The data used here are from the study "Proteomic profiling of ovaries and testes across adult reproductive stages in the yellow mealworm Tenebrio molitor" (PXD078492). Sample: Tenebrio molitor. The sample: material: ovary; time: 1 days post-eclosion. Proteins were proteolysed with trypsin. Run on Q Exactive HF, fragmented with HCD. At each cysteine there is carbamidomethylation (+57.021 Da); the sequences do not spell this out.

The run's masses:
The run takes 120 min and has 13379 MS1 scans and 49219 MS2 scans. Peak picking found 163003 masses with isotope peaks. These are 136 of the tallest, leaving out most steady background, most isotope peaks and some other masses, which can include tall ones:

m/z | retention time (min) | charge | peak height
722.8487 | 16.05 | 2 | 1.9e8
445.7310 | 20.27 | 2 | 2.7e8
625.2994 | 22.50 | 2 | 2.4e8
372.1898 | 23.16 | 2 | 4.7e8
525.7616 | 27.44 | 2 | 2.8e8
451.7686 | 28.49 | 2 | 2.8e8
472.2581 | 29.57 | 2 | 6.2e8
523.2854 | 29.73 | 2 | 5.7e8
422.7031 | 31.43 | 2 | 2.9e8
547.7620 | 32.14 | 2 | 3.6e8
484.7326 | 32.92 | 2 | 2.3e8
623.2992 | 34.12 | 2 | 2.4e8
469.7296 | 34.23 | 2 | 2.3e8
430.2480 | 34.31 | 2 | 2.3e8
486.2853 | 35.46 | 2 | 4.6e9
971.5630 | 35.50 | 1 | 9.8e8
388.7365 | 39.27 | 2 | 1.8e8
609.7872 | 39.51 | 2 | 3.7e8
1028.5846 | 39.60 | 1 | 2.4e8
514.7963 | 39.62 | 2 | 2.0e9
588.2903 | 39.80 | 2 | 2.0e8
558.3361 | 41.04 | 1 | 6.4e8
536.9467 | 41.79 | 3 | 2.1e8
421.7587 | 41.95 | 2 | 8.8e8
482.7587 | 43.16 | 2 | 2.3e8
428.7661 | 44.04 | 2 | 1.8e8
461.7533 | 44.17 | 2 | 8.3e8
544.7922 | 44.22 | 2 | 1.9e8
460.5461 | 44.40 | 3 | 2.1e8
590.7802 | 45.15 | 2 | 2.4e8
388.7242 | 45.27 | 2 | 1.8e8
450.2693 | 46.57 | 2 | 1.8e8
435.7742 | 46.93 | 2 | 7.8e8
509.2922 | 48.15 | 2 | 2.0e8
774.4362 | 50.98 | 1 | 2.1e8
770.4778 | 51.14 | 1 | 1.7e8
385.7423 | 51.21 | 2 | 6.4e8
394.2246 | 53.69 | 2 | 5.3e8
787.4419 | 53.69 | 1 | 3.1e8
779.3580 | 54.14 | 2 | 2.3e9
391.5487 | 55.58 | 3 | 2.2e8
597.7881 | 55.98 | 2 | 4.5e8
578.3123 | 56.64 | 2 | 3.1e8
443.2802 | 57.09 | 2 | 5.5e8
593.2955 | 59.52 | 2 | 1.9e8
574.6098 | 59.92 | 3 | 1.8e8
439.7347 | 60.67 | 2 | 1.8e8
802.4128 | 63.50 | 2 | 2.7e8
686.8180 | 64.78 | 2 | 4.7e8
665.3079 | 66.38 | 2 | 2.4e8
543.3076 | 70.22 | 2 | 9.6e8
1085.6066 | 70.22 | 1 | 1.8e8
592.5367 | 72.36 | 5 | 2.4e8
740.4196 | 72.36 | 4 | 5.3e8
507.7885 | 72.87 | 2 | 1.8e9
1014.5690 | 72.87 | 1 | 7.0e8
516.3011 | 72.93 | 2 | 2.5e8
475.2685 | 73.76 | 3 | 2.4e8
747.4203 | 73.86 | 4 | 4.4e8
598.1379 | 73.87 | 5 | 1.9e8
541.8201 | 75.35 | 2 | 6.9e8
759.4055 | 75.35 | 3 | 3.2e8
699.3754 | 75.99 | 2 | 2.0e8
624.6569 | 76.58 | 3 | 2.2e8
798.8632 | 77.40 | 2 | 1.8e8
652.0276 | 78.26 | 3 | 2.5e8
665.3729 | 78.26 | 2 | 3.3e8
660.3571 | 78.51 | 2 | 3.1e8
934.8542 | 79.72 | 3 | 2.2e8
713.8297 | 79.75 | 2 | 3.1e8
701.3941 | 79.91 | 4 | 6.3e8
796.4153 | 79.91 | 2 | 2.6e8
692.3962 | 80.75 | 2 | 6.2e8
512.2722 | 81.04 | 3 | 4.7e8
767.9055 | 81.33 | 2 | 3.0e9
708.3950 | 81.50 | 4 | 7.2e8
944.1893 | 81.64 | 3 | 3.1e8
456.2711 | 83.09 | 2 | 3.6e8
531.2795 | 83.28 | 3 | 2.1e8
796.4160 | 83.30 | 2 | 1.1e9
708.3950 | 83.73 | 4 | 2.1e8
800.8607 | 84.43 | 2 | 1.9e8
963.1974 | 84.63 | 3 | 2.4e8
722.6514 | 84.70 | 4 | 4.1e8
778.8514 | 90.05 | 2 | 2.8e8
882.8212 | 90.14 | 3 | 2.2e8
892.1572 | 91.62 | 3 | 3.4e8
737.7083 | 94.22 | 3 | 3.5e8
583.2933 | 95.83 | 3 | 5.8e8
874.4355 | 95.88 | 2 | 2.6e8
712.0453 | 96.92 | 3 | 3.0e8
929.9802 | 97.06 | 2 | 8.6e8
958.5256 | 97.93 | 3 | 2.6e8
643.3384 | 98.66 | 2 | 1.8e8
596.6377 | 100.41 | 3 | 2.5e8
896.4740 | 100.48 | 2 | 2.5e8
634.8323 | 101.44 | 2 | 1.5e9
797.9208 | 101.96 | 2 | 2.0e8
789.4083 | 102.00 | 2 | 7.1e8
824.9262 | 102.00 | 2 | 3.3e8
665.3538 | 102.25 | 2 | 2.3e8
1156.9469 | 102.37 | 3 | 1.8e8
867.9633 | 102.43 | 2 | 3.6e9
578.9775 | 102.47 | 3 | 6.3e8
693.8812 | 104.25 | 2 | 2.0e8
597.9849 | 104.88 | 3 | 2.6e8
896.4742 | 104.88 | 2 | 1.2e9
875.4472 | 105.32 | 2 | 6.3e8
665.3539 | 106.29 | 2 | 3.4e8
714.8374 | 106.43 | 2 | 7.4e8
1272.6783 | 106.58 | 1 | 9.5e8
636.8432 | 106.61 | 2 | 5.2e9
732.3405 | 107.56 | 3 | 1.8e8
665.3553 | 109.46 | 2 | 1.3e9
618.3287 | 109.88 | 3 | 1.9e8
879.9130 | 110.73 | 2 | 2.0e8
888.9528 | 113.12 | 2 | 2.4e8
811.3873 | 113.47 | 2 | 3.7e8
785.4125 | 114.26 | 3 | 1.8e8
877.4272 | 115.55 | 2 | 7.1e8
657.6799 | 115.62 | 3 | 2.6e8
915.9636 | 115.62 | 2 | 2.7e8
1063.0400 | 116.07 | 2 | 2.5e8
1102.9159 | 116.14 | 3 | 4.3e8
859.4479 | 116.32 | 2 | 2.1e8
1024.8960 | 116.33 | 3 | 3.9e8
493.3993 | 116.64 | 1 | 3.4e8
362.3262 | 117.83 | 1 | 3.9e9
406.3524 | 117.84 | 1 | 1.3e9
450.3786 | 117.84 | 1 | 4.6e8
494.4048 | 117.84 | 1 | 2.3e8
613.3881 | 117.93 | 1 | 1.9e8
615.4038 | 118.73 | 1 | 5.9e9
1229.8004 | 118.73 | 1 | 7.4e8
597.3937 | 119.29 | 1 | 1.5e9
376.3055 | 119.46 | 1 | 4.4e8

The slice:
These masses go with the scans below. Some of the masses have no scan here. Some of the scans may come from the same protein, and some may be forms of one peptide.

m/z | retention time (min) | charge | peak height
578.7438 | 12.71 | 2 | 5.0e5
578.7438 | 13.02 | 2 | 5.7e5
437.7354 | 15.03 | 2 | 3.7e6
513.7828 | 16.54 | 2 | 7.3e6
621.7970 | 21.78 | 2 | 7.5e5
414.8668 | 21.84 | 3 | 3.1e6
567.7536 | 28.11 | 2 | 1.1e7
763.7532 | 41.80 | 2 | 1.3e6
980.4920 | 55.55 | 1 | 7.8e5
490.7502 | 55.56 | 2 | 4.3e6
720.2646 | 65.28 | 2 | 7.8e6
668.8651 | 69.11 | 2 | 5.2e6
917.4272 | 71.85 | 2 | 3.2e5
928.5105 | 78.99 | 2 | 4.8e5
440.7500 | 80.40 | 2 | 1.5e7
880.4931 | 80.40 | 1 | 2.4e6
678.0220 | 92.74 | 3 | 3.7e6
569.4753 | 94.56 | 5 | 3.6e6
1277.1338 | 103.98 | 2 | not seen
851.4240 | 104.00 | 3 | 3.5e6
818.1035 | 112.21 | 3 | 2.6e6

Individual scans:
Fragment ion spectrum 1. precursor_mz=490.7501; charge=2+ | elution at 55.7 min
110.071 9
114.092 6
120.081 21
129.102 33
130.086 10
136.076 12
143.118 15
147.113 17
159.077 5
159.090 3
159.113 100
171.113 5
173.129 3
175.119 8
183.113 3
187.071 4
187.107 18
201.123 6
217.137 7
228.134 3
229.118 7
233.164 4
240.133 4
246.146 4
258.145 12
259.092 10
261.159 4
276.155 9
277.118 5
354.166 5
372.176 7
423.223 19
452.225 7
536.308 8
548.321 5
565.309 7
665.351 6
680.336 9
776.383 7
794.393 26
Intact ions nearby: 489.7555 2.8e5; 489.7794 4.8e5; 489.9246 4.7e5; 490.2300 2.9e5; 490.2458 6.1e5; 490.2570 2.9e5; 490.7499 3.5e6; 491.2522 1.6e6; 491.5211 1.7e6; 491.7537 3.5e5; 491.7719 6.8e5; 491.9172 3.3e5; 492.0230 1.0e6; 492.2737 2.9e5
Potential peptides:
- SVEEIFEK (0.99)
Ion assignments: 147.113 -> y1; 276.155 -> y2; 423.223 -> y3; 536.308 -> y4; 665.351 -> y5; 794.393 -> y6; 187.107 -> b2; 129.102 -> y1-H2O; 130.086 -> y1-NH3; 258.145 -> y2-H2O; 776.383 -> y6-H2O; 159.113 -> a2; 201.123 -> internal-VE-CO; 229.118 -> internal-VE; 233.164 -> internal-IF-CO; 259.092 -> internal-EE; 261.159 -> internal-IF; 277.118 -> internal-FE; 354.166 -> internal-EEI-H2O; 372.176 -> internal-EEI; 120.081 -> imm. F

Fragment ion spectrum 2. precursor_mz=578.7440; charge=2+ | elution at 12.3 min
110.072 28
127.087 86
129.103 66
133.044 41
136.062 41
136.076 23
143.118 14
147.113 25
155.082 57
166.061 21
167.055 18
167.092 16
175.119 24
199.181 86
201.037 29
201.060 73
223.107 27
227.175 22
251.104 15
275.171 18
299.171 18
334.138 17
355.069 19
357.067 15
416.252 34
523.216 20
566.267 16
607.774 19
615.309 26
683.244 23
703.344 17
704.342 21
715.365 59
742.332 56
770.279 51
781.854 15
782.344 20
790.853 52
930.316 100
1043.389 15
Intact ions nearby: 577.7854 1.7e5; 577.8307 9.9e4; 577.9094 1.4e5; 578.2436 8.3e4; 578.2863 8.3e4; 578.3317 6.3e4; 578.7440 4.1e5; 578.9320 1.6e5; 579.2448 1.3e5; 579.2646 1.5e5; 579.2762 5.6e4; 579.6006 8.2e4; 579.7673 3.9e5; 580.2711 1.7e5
Potential peptides:
- LLCSCSCEK (0.99)
Ion assignments: 147.113 -> y1; 523.216 -> y4; 683.244 -> y5; 770.279 -> y6; 930.316 -> y7; 1043.389 -> y8; 227.175 -> b2; 129.103 -> y1-H2O; 199.181 -> a2; 133.044 -> imm. C(cam)

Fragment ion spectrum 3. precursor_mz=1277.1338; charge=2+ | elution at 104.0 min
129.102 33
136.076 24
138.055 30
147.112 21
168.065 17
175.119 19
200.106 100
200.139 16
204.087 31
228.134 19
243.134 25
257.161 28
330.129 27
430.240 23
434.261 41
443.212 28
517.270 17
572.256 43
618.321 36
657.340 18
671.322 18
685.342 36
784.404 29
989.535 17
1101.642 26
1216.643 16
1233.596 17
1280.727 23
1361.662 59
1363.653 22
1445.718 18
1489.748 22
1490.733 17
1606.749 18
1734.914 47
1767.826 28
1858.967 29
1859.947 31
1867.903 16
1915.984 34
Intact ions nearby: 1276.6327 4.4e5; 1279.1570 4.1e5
Potential peptides:
- LEAEEIVYDKPCDAEELISTVK isolated at M+2 (0.90)
Ion assignments: 147.112 -> y1; 434.261 -> y4; 989.535 -> y9; 1361.662 -> y12; 1489.748 -> y13; 1767.826 -> y15; 243.134 -> b2; 443.212 -> b4; 572.256 -> b5; 685.342 -> b6; 784.404 -> b7; 129.102 -> y1-H2O; 657.340 -> a6; 330.129 -> internal-EAE; 136.076 -> imm. Y

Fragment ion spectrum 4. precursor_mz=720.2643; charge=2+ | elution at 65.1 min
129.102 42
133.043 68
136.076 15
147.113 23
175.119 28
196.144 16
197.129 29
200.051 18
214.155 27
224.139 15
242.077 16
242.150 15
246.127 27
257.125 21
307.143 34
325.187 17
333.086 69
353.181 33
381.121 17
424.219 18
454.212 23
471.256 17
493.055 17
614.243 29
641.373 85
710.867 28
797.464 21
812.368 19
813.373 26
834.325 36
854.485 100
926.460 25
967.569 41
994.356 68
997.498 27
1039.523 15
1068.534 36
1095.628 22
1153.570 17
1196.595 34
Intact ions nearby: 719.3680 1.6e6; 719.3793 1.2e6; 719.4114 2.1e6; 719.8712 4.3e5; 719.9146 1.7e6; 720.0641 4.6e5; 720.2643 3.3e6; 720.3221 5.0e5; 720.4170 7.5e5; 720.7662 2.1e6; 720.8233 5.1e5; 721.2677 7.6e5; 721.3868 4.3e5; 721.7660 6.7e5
Potential peptides:
- GDCICGYCFCK (0.99)
Ion assignments: 147.113 -> y1; 307.143 -> y2; 454.212 -> y3; 614.243 -> y4; 834.325 -> y6; 994.356 -> y7; 333.086 -> b3; 129.102 -> y1-H2O; 381.121 -> internal-CGY; 133.043 -> imm. C(cam); 136.076 -> imm. Y

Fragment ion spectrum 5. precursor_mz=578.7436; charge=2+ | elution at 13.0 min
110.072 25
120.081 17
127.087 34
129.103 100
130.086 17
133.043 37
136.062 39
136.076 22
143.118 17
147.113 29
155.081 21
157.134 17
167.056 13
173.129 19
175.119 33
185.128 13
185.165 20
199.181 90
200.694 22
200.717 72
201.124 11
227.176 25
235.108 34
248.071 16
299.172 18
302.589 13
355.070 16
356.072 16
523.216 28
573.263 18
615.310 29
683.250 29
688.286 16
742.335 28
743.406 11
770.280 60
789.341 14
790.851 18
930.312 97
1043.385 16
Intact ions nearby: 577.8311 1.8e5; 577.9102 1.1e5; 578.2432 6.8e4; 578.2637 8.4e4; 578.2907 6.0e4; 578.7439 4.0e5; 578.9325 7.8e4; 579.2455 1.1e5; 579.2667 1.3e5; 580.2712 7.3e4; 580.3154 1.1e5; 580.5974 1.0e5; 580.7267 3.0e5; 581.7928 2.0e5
The same precursor as scan 2. Recurring here: scan 2's b2, y1, y4, y5, y6 and y7.
Potential peptides:
- LLCSCSCEK (0.99)
Ion assignments: 147.113 -> y1; 523.216 -> y4; 683.250 -> y5; 770.280 -> y6; 930.312 -> y7; 227.176 -> b2; 129.103 -> y1-H2O; 130.086 -> y1-NH3; 199.181 -> a2; 133.043 -> imm. C(cam)

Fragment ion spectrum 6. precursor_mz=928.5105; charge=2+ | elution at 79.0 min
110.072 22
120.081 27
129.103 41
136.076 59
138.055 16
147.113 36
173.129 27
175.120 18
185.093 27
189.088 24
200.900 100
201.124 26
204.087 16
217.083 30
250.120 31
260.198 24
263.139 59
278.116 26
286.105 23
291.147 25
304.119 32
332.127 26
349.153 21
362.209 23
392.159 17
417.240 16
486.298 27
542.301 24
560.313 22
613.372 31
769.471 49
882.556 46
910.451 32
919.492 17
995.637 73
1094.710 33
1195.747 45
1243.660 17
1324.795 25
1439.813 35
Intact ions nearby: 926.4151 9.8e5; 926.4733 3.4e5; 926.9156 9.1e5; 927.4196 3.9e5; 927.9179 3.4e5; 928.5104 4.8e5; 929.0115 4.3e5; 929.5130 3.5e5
Potential peptides:
- SESLN[Deamidated]ETVLIRPQQIK (0.99)
Ion assignments: 147.113 -> y1; 260.198 -> y2; 613.372 -> y5; 769.471 -> y6; 882.556 -> y7; 995.637 -> y8; 1094.710 -> y9; 1195.747 -> y10; 1324.795 -> y11; 1439.813 -> y12; 217.083 -> b2; 304.119 -> b3; 1243.660 -> b11; 129.103 -> y1-H2O; 286.105 -> b3-H2O; 189.088 -> a2; 173.129 -> internal-SL-CO; 201.124 -> internal-SL

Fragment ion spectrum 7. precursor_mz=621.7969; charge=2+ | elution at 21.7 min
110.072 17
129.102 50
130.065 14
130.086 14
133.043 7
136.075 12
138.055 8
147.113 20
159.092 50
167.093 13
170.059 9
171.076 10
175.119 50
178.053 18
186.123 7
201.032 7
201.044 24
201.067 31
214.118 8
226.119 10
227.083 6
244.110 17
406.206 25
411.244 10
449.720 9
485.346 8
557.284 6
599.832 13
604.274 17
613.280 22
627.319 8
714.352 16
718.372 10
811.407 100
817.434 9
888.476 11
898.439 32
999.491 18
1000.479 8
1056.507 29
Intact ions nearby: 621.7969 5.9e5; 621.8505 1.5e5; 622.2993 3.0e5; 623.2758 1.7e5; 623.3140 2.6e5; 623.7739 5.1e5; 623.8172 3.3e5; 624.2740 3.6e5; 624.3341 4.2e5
Potential peptides:
- WGTSPSSEHVR (0.99)
Ion assignments: 175.119 -> y1; 411.244 -> y3; 627.319 -> y5; 714.352 -> y6; 811.407 -> y7; 406.206 -> y7(2+); 898.439 -> y8; 449.720 -> y8(2+); 999.491 -> y9; 1056.507 -> y10; 244.110 -> b2; 613.280 -> p-NH3(2+); 110.072 -> imm. H; 159.092 -> imm. W

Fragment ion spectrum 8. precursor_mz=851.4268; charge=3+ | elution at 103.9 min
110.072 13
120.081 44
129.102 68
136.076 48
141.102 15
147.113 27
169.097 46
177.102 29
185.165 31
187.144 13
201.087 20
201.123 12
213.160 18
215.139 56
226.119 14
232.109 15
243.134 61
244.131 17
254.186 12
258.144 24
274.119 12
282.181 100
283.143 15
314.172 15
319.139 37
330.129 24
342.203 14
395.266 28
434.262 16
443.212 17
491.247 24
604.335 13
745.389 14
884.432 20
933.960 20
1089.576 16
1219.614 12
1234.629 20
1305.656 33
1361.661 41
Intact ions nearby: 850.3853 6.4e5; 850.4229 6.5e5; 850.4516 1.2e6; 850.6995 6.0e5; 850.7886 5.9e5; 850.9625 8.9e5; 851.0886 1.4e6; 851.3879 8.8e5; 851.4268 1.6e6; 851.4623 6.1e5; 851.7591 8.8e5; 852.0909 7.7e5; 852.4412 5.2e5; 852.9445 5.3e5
Potential peptides:
- LEAEEIVYDKPCDAEELISTVK isolated at M+1 (0.90)
Ion assignments: 147.113 -> y1; 434.262 -> y4; 1361.661 -> y12; 745.389 -> y13(2+); 884.432 -> y15(2+); 933.960 -> y16(2+); 243.134 -> b2; 314.172 -> b3; 443.212 -> b4; 129.102 -> y1-H2O; 215.139 -> a2; 330.129 -> internal-EAE; 342.203 -> internal-EIV; 491.247 -> internal-IVYD; 136.076 -> imm. Y

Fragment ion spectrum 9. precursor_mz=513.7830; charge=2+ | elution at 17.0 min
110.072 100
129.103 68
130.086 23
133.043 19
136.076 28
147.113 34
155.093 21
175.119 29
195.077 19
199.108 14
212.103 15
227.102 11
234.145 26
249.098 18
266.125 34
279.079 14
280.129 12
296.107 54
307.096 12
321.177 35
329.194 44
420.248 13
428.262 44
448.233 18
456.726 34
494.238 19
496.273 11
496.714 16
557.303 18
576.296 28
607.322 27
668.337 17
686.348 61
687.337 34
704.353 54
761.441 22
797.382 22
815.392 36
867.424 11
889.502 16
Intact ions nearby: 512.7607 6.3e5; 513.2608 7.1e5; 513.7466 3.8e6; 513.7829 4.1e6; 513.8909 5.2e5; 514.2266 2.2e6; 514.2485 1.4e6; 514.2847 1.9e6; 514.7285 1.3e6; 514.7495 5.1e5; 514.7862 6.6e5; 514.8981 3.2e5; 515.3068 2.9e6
Potential peptides:
- HQIDIVSSK (0.99)
Ion assignments: 147.113 -> y1; 234.145 -> y2; 321.177 -> y3; 420.248 -> y4; 761.441 -> y7; 889.502 -> y8; 266.125 -> b2; 494.238 -> b4; 607.322 -> b5; 129.103 -> y1-H2O; 130.086 -> y1-NH3; 249.098 -> b2-NH3; 110.072 -> imm. H

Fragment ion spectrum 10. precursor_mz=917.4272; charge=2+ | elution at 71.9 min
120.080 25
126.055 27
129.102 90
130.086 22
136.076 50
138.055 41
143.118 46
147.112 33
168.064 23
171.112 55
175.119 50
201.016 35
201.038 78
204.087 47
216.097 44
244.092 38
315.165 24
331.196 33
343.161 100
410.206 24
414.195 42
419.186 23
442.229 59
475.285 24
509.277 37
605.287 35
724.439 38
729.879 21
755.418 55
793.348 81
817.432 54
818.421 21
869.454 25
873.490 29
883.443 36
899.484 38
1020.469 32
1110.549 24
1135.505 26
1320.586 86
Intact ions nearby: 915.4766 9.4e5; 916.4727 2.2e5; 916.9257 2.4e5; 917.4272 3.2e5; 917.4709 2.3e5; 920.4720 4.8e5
Potential peptides:
- AVAGDVGQDNLGMSVEDR isolated at M+1 (0.99)
Ion assignments: 175.119 -> y1; 419.186 -> y3; 605.287 -> y5; 793.348 -> y7; 1020.469 -> y9; 1135.505 -> y10; 1320.586 -> y12; 171.112 -> b2; 414.195 -> b5; 143.118 -> a2; 244.092 -> internal-AGD; 343.161 -> internal-DNL

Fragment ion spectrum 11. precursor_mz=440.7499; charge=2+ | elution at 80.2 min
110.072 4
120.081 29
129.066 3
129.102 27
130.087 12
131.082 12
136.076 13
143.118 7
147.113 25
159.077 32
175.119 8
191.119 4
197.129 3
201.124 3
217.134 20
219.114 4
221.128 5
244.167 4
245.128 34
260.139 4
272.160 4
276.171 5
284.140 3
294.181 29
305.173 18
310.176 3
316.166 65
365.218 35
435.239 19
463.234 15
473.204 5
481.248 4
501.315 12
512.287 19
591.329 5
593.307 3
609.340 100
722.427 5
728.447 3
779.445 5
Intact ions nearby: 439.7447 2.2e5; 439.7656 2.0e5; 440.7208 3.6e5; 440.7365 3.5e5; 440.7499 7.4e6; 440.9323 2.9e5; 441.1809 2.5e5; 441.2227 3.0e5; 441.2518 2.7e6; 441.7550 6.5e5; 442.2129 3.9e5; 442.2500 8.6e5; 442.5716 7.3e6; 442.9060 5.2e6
Potential peptides:
- TGIPFAFK (0.99)
Ion assignments: 147.113 -> y1; 294.181 -> y2; 365.218 -> y3; 512.287 -> y4; 609.340 -> y5; 305.173 -> y5(2+); 722.427 -> y6; 779.445 -> y7; 159.077 -> b2; 272.160 -> b3; 129.102 -> y1-H2O; 130.087 -> y1-NH3; 276.171 -> y2-H2O; 131.082 -> a2; 244.167 -> a3; 191.119 -> internal-FA-CO; 217.134 -> internal-PF-CO; 219.114 -> internal-FA; 245.128 -> internal-PF; 316.166 -> internal-PFA; 463.234 -> internal-PFAF; 120.081 -> imm. F

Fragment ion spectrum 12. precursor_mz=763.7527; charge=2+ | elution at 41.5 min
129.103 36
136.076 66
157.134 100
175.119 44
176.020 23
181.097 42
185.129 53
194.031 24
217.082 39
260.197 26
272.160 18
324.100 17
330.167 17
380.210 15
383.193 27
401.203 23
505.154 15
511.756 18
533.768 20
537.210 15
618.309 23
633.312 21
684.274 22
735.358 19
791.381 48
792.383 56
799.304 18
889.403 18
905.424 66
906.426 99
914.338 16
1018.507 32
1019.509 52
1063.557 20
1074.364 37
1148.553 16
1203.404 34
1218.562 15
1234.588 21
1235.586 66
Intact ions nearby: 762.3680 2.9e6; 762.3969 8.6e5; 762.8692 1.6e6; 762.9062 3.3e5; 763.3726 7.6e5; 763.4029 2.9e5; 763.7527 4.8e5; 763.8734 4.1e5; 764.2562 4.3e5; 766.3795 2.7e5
Potential peptides:
- YCECDN[Deamidated]FSCDR (0.99)
Ion assignments: 175.119 -> y1; 537.210 -> y4; 684.274 -> y5; 799.304 -> y6; 914.338 -> y7; 1074.364 -> y8; 1203.404 -> y9; 324.100 -> b2; 136.076 -> imm. Y

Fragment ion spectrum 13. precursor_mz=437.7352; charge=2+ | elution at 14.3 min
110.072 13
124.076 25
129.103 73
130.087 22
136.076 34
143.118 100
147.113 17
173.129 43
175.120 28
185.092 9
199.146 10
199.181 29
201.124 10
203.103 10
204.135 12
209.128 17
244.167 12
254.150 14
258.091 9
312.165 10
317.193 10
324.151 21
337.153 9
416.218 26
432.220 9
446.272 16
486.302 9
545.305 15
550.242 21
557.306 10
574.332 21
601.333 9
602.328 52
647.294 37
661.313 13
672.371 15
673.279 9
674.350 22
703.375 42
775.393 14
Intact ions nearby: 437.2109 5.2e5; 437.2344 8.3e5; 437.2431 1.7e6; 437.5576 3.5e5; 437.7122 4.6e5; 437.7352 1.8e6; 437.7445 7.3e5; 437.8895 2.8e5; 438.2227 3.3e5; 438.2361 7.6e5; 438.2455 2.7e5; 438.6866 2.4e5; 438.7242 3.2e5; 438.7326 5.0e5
Potential peptides:
- VTEIDAAR (0.99)
Ion assignments: 175.120 -> y1; 317.193 -> y3; 432.220 -> y4; 545.305 -> y5; 674.350 -> y6; 775.393 -> y7; 201.124 -> b2; 173.129 -> a2

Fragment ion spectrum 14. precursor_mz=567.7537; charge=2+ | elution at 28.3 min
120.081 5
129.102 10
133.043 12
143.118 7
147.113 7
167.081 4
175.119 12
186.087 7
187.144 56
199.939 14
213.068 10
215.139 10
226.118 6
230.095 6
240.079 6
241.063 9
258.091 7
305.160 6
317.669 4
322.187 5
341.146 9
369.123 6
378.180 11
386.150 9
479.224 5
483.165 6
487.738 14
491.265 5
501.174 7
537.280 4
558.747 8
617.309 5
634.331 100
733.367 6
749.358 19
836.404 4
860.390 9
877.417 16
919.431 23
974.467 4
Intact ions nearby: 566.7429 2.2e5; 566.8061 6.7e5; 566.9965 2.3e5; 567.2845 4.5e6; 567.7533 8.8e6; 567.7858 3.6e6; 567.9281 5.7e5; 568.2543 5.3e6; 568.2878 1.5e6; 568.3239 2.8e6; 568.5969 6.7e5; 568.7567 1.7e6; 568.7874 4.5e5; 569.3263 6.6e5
Potential peptides:
- CPQDPSQFR (0.99)
Ion assignments: 175.119 -> y1; 322.187 -> y2; 537.280 -> y4; 634.331 -> y5; 317.669 -> y5(2+); 749.358 -> y6; 877.417 -> y7; 974.467 -> y8; 487.738 -> y8(2+); 258.091 -> b2; 386.150 -> b3; 501.174 -> b4; 305.160 -> y2-NH3; 617.309 -> y5-NH3; 860.390 -> y7-NH3; 479.224 -> y8-NH3(2+); 240.079 -> b2-H2O; 369.123 -> b3-NH3; 483.165 -> b4-H2O; 133.043 -> a1; 230.095 -> a2; 558.747 -> p-H2O(2+); 226.118 -> internal-PQ; 341.146 -> internal-PQD; 120.081 -> imm. F
Apparently also in the isolation window: TLGENQICAK [z=2] - 147.113 -> y1; 215.139 -> b2; 378.180 -> y3; 491.265 -> y4; 733.367 -> y6; 919.431 -> y8

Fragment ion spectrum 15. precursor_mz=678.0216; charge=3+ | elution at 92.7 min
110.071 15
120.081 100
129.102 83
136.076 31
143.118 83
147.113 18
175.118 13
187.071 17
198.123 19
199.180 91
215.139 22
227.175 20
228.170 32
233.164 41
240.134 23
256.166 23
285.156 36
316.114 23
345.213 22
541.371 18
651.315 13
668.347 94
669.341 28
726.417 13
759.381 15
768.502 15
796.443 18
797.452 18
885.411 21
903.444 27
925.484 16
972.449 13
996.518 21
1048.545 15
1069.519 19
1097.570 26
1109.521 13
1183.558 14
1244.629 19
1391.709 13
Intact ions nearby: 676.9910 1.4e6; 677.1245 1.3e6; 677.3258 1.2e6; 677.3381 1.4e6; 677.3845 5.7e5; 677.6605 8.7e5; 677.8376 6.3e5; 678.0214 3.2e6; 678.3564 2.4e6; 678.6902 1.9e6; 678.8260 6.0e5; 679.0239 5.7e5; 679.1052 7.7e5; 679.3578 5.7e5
Potential peptides:
- LIGEEVFFTAEKPPNANR (0.99)
Ion assignments: 175.118 -> y1; 668.347 -> y6; 796.443 -> y7; 925.484 -> y8; 996.518 -> y9; 1097.570 -> y10; 1244.629 -> y11; 1391.709 -> y12; 903.444 -> y16(2+); 227.175 -> b2; 651.315 -> y6-NH3; 199.180 -> a2; 187.071 -> internal-GE; 316.114 -> internal-GEE; 120.081 -> imm. F; 797.452 -> y7 iso1

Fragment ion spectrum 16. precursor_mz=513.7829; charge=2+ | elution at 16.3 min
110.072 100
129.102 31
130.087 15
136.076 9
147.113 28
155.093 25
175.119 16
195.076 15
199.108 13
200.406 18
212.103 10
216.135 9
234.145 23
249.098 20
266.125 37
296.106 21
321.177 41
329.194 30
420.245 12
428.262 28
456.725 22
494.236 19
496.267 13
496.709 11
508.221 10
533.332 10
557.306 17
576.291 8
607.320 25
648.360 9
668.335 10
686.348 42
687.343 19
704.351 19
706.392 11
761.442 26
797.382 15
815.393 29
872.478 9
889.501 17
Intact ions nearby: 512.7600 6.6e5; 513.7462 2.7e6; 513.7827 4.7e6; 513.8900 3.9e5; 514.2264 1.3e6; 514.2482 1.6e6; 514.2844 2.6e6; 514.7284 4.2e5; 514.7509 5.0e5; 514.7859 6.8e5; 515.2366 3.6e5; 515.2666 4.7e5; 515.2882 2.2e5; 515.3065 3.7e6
The same precursor as scan 9. Shared peaks include that scan's b4, b5, y1, y2, y3, y4, y7 and y8.
Potential peptides:
- HQIDIVSSK (0.99)
Ion assignments: 147.113 -> y1; 234.145 -> y2; 321.177 -> y3; 420.245 -> y4; 533.332 -> y5; 648.360 -> y6; 761.442 -> y7; 889.501 -> y8; 266.125 -> b2; 494.236 -> b4; 607.320 -> b5; 706.392 -> b6; 129.102 -> y1-H2O; 130.087 -> y1-NH3; 216.135 -> y2-H2O; 872.478 -> y8-NH3; 249.098 -> b2-NH3; 110.072 -> imm. H

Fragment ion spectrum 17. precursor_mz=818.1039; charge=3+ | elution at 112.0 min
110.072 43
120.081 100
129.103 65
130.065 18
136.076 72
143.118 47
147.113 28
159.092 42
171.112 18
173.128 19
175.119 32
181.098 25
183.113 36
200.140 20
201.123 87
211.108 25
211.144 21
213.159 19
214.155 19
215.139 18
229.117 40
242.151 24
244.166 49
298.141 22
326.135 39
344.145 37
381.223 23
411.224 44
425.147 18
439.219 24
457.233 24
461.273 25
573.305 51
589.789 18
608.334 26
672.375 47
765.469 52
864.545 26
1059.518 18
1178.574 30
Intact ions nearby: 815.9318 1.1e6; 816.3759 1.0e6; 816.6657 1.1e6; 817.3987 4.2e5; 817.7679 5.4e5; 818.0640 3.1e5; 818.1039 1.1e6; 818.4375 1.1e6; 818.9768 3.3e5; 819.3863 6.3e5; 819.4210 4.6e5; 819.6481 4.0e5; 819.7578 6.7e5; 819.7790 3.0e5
Potential peptides:
- EVDIVLESVNNNNFVGTIIHPK isolated at M+1 (0.90)
Ion assignments: 147.113 -> y1; 244.166 -> y2; 381.223 -> y3; 765.469 -> y7; 864.545 -> y8; 229.117 -> b2; 344.145 -> b3; 457.233 -> b4; 129.103 -> y1-H2O; 211.108 -> b2-H2O; 326.135 -> b3-H2O; 439.219 -> b4-H2O; 201.123 -> a2; 213.159 -> internal-IV; 215.139 -> internal-TI; 110.072 -> imm. H; 120.081 -> imm. F

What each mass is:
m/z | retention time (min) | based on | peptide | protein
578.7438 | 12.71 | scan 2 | LLCSCSCEK | Integrin beta (A0A8J6L7T1)
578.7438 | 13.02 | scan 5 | LLCSCSCEK | Integrin beta (A0A8J6L7T1)
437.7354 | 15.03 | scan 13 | VTEIDAAR | Staphylococcal nuclease domain-containing protein (A0A8J6HMA0)
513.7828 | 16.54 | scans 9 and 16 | HQIDIVSSK | Integrin beta (A0A8J6L7T1)
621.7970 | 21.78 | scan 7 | WGTSPSSEHVR | Staphylococcal nuclease domain-containing protein (A0A8J6HMA0)
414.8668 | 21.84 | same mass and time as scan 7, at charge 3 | WGTSPSSEHVR | Staphylococcal nuclease domain-containing protein (A0A8J6HMA0)
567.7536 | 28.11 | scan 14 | CPQDPSQFR | Integrin beta (A0A8J6L7T1)
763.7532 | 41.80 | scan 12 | YCECDN[Deamidated]FSCDR | Integrin beta (A0A8J6L7T1)
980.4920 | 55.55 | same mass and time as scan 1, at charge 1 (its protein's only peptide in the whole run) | SVEEIFEK | Fatty acyl-CoA reductase (A0A8J6H9Q0) (rests on one peptide)
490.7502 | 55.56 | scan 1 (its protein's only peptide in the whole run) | SVEEIFEK | Fatty acyl-CoA reductase (A0A8J6H9Q0) (rests on one peptide)
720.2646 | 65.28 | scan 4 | GDCICGYCFCK | Integrin beta (A0A8J6L7T1)
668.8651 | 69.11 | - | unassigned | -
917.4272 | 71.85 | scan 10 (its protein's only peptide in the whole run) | AVAGDVGQDNLGMSVEDR isolated at M+1 | Fatty acyl-CoA reductase (A0A8J6H9Q0) (rests on one peptide)
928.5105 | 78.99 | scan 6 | SESLN[Deamidated]ETVLIRPQQIK | Integrin beta (A0A8J6L7T1)
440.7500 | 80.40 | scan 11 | TGIPFAFK | Integrin beta (A0A8J6L7T1)
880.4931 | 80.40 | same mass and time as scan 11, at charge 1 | TGIPFAFK | Integrin beta (A0A8J6L7T1)
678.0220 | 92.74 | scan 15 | LIGEEVFFTAEKPPNANR | Staphylococcal nuclease domain-containing protein (A0A8J6HMA0)
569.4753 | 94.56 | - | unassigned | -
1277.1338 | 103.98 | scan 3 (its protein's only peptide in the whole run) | LEAEEIVYDKPCDAEELISTVK isolated at M+2 | Fatty acyl-CoA reductase (A0A8J6H9Q0) (rests on one peptide)
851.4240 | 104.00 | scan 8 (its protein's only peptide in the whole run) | LEAEEIVYDKPCDAEELISTVK isolated at M+1 | Fatty acyl-CoA reductase (A0A8J6H9Q0) (rests on one peptide)
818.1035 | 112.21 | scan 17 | EVDIVLESVNNNNFVGTIIHPK isolated at M+1 | Staphylococcal nuclease domain-containing protein (A0A8J6HMA0)

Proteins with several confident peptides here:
- Scans 1, 3, 8 and 10: 3 peptides of Fatty acyl-CoA reductase (GEV33_012789, A0A8J6H9Q0). These scans cover residues 151-158, 161-178 and 241-262 of its 1009 residues.
- Scans 2, 4, 5, 6, 9, 11, 12, 14 and 16: 7 peptides of Integrin beta (GEV33_012889, A0A8J6L7T1). These scans cover residues 148-156, 234-244, 278-293, 298-305, 343-360 and 435-445 of its 461 residues.
- Scans 7, 13, 15 and 17: 4 peptides of Staphylococcal nuclease domain-containing protein (GEV33_005017, A0A8J6HMA0). These scans cover residues 310-327, 385-395, 484-505 and 728-735 of its 781 residues.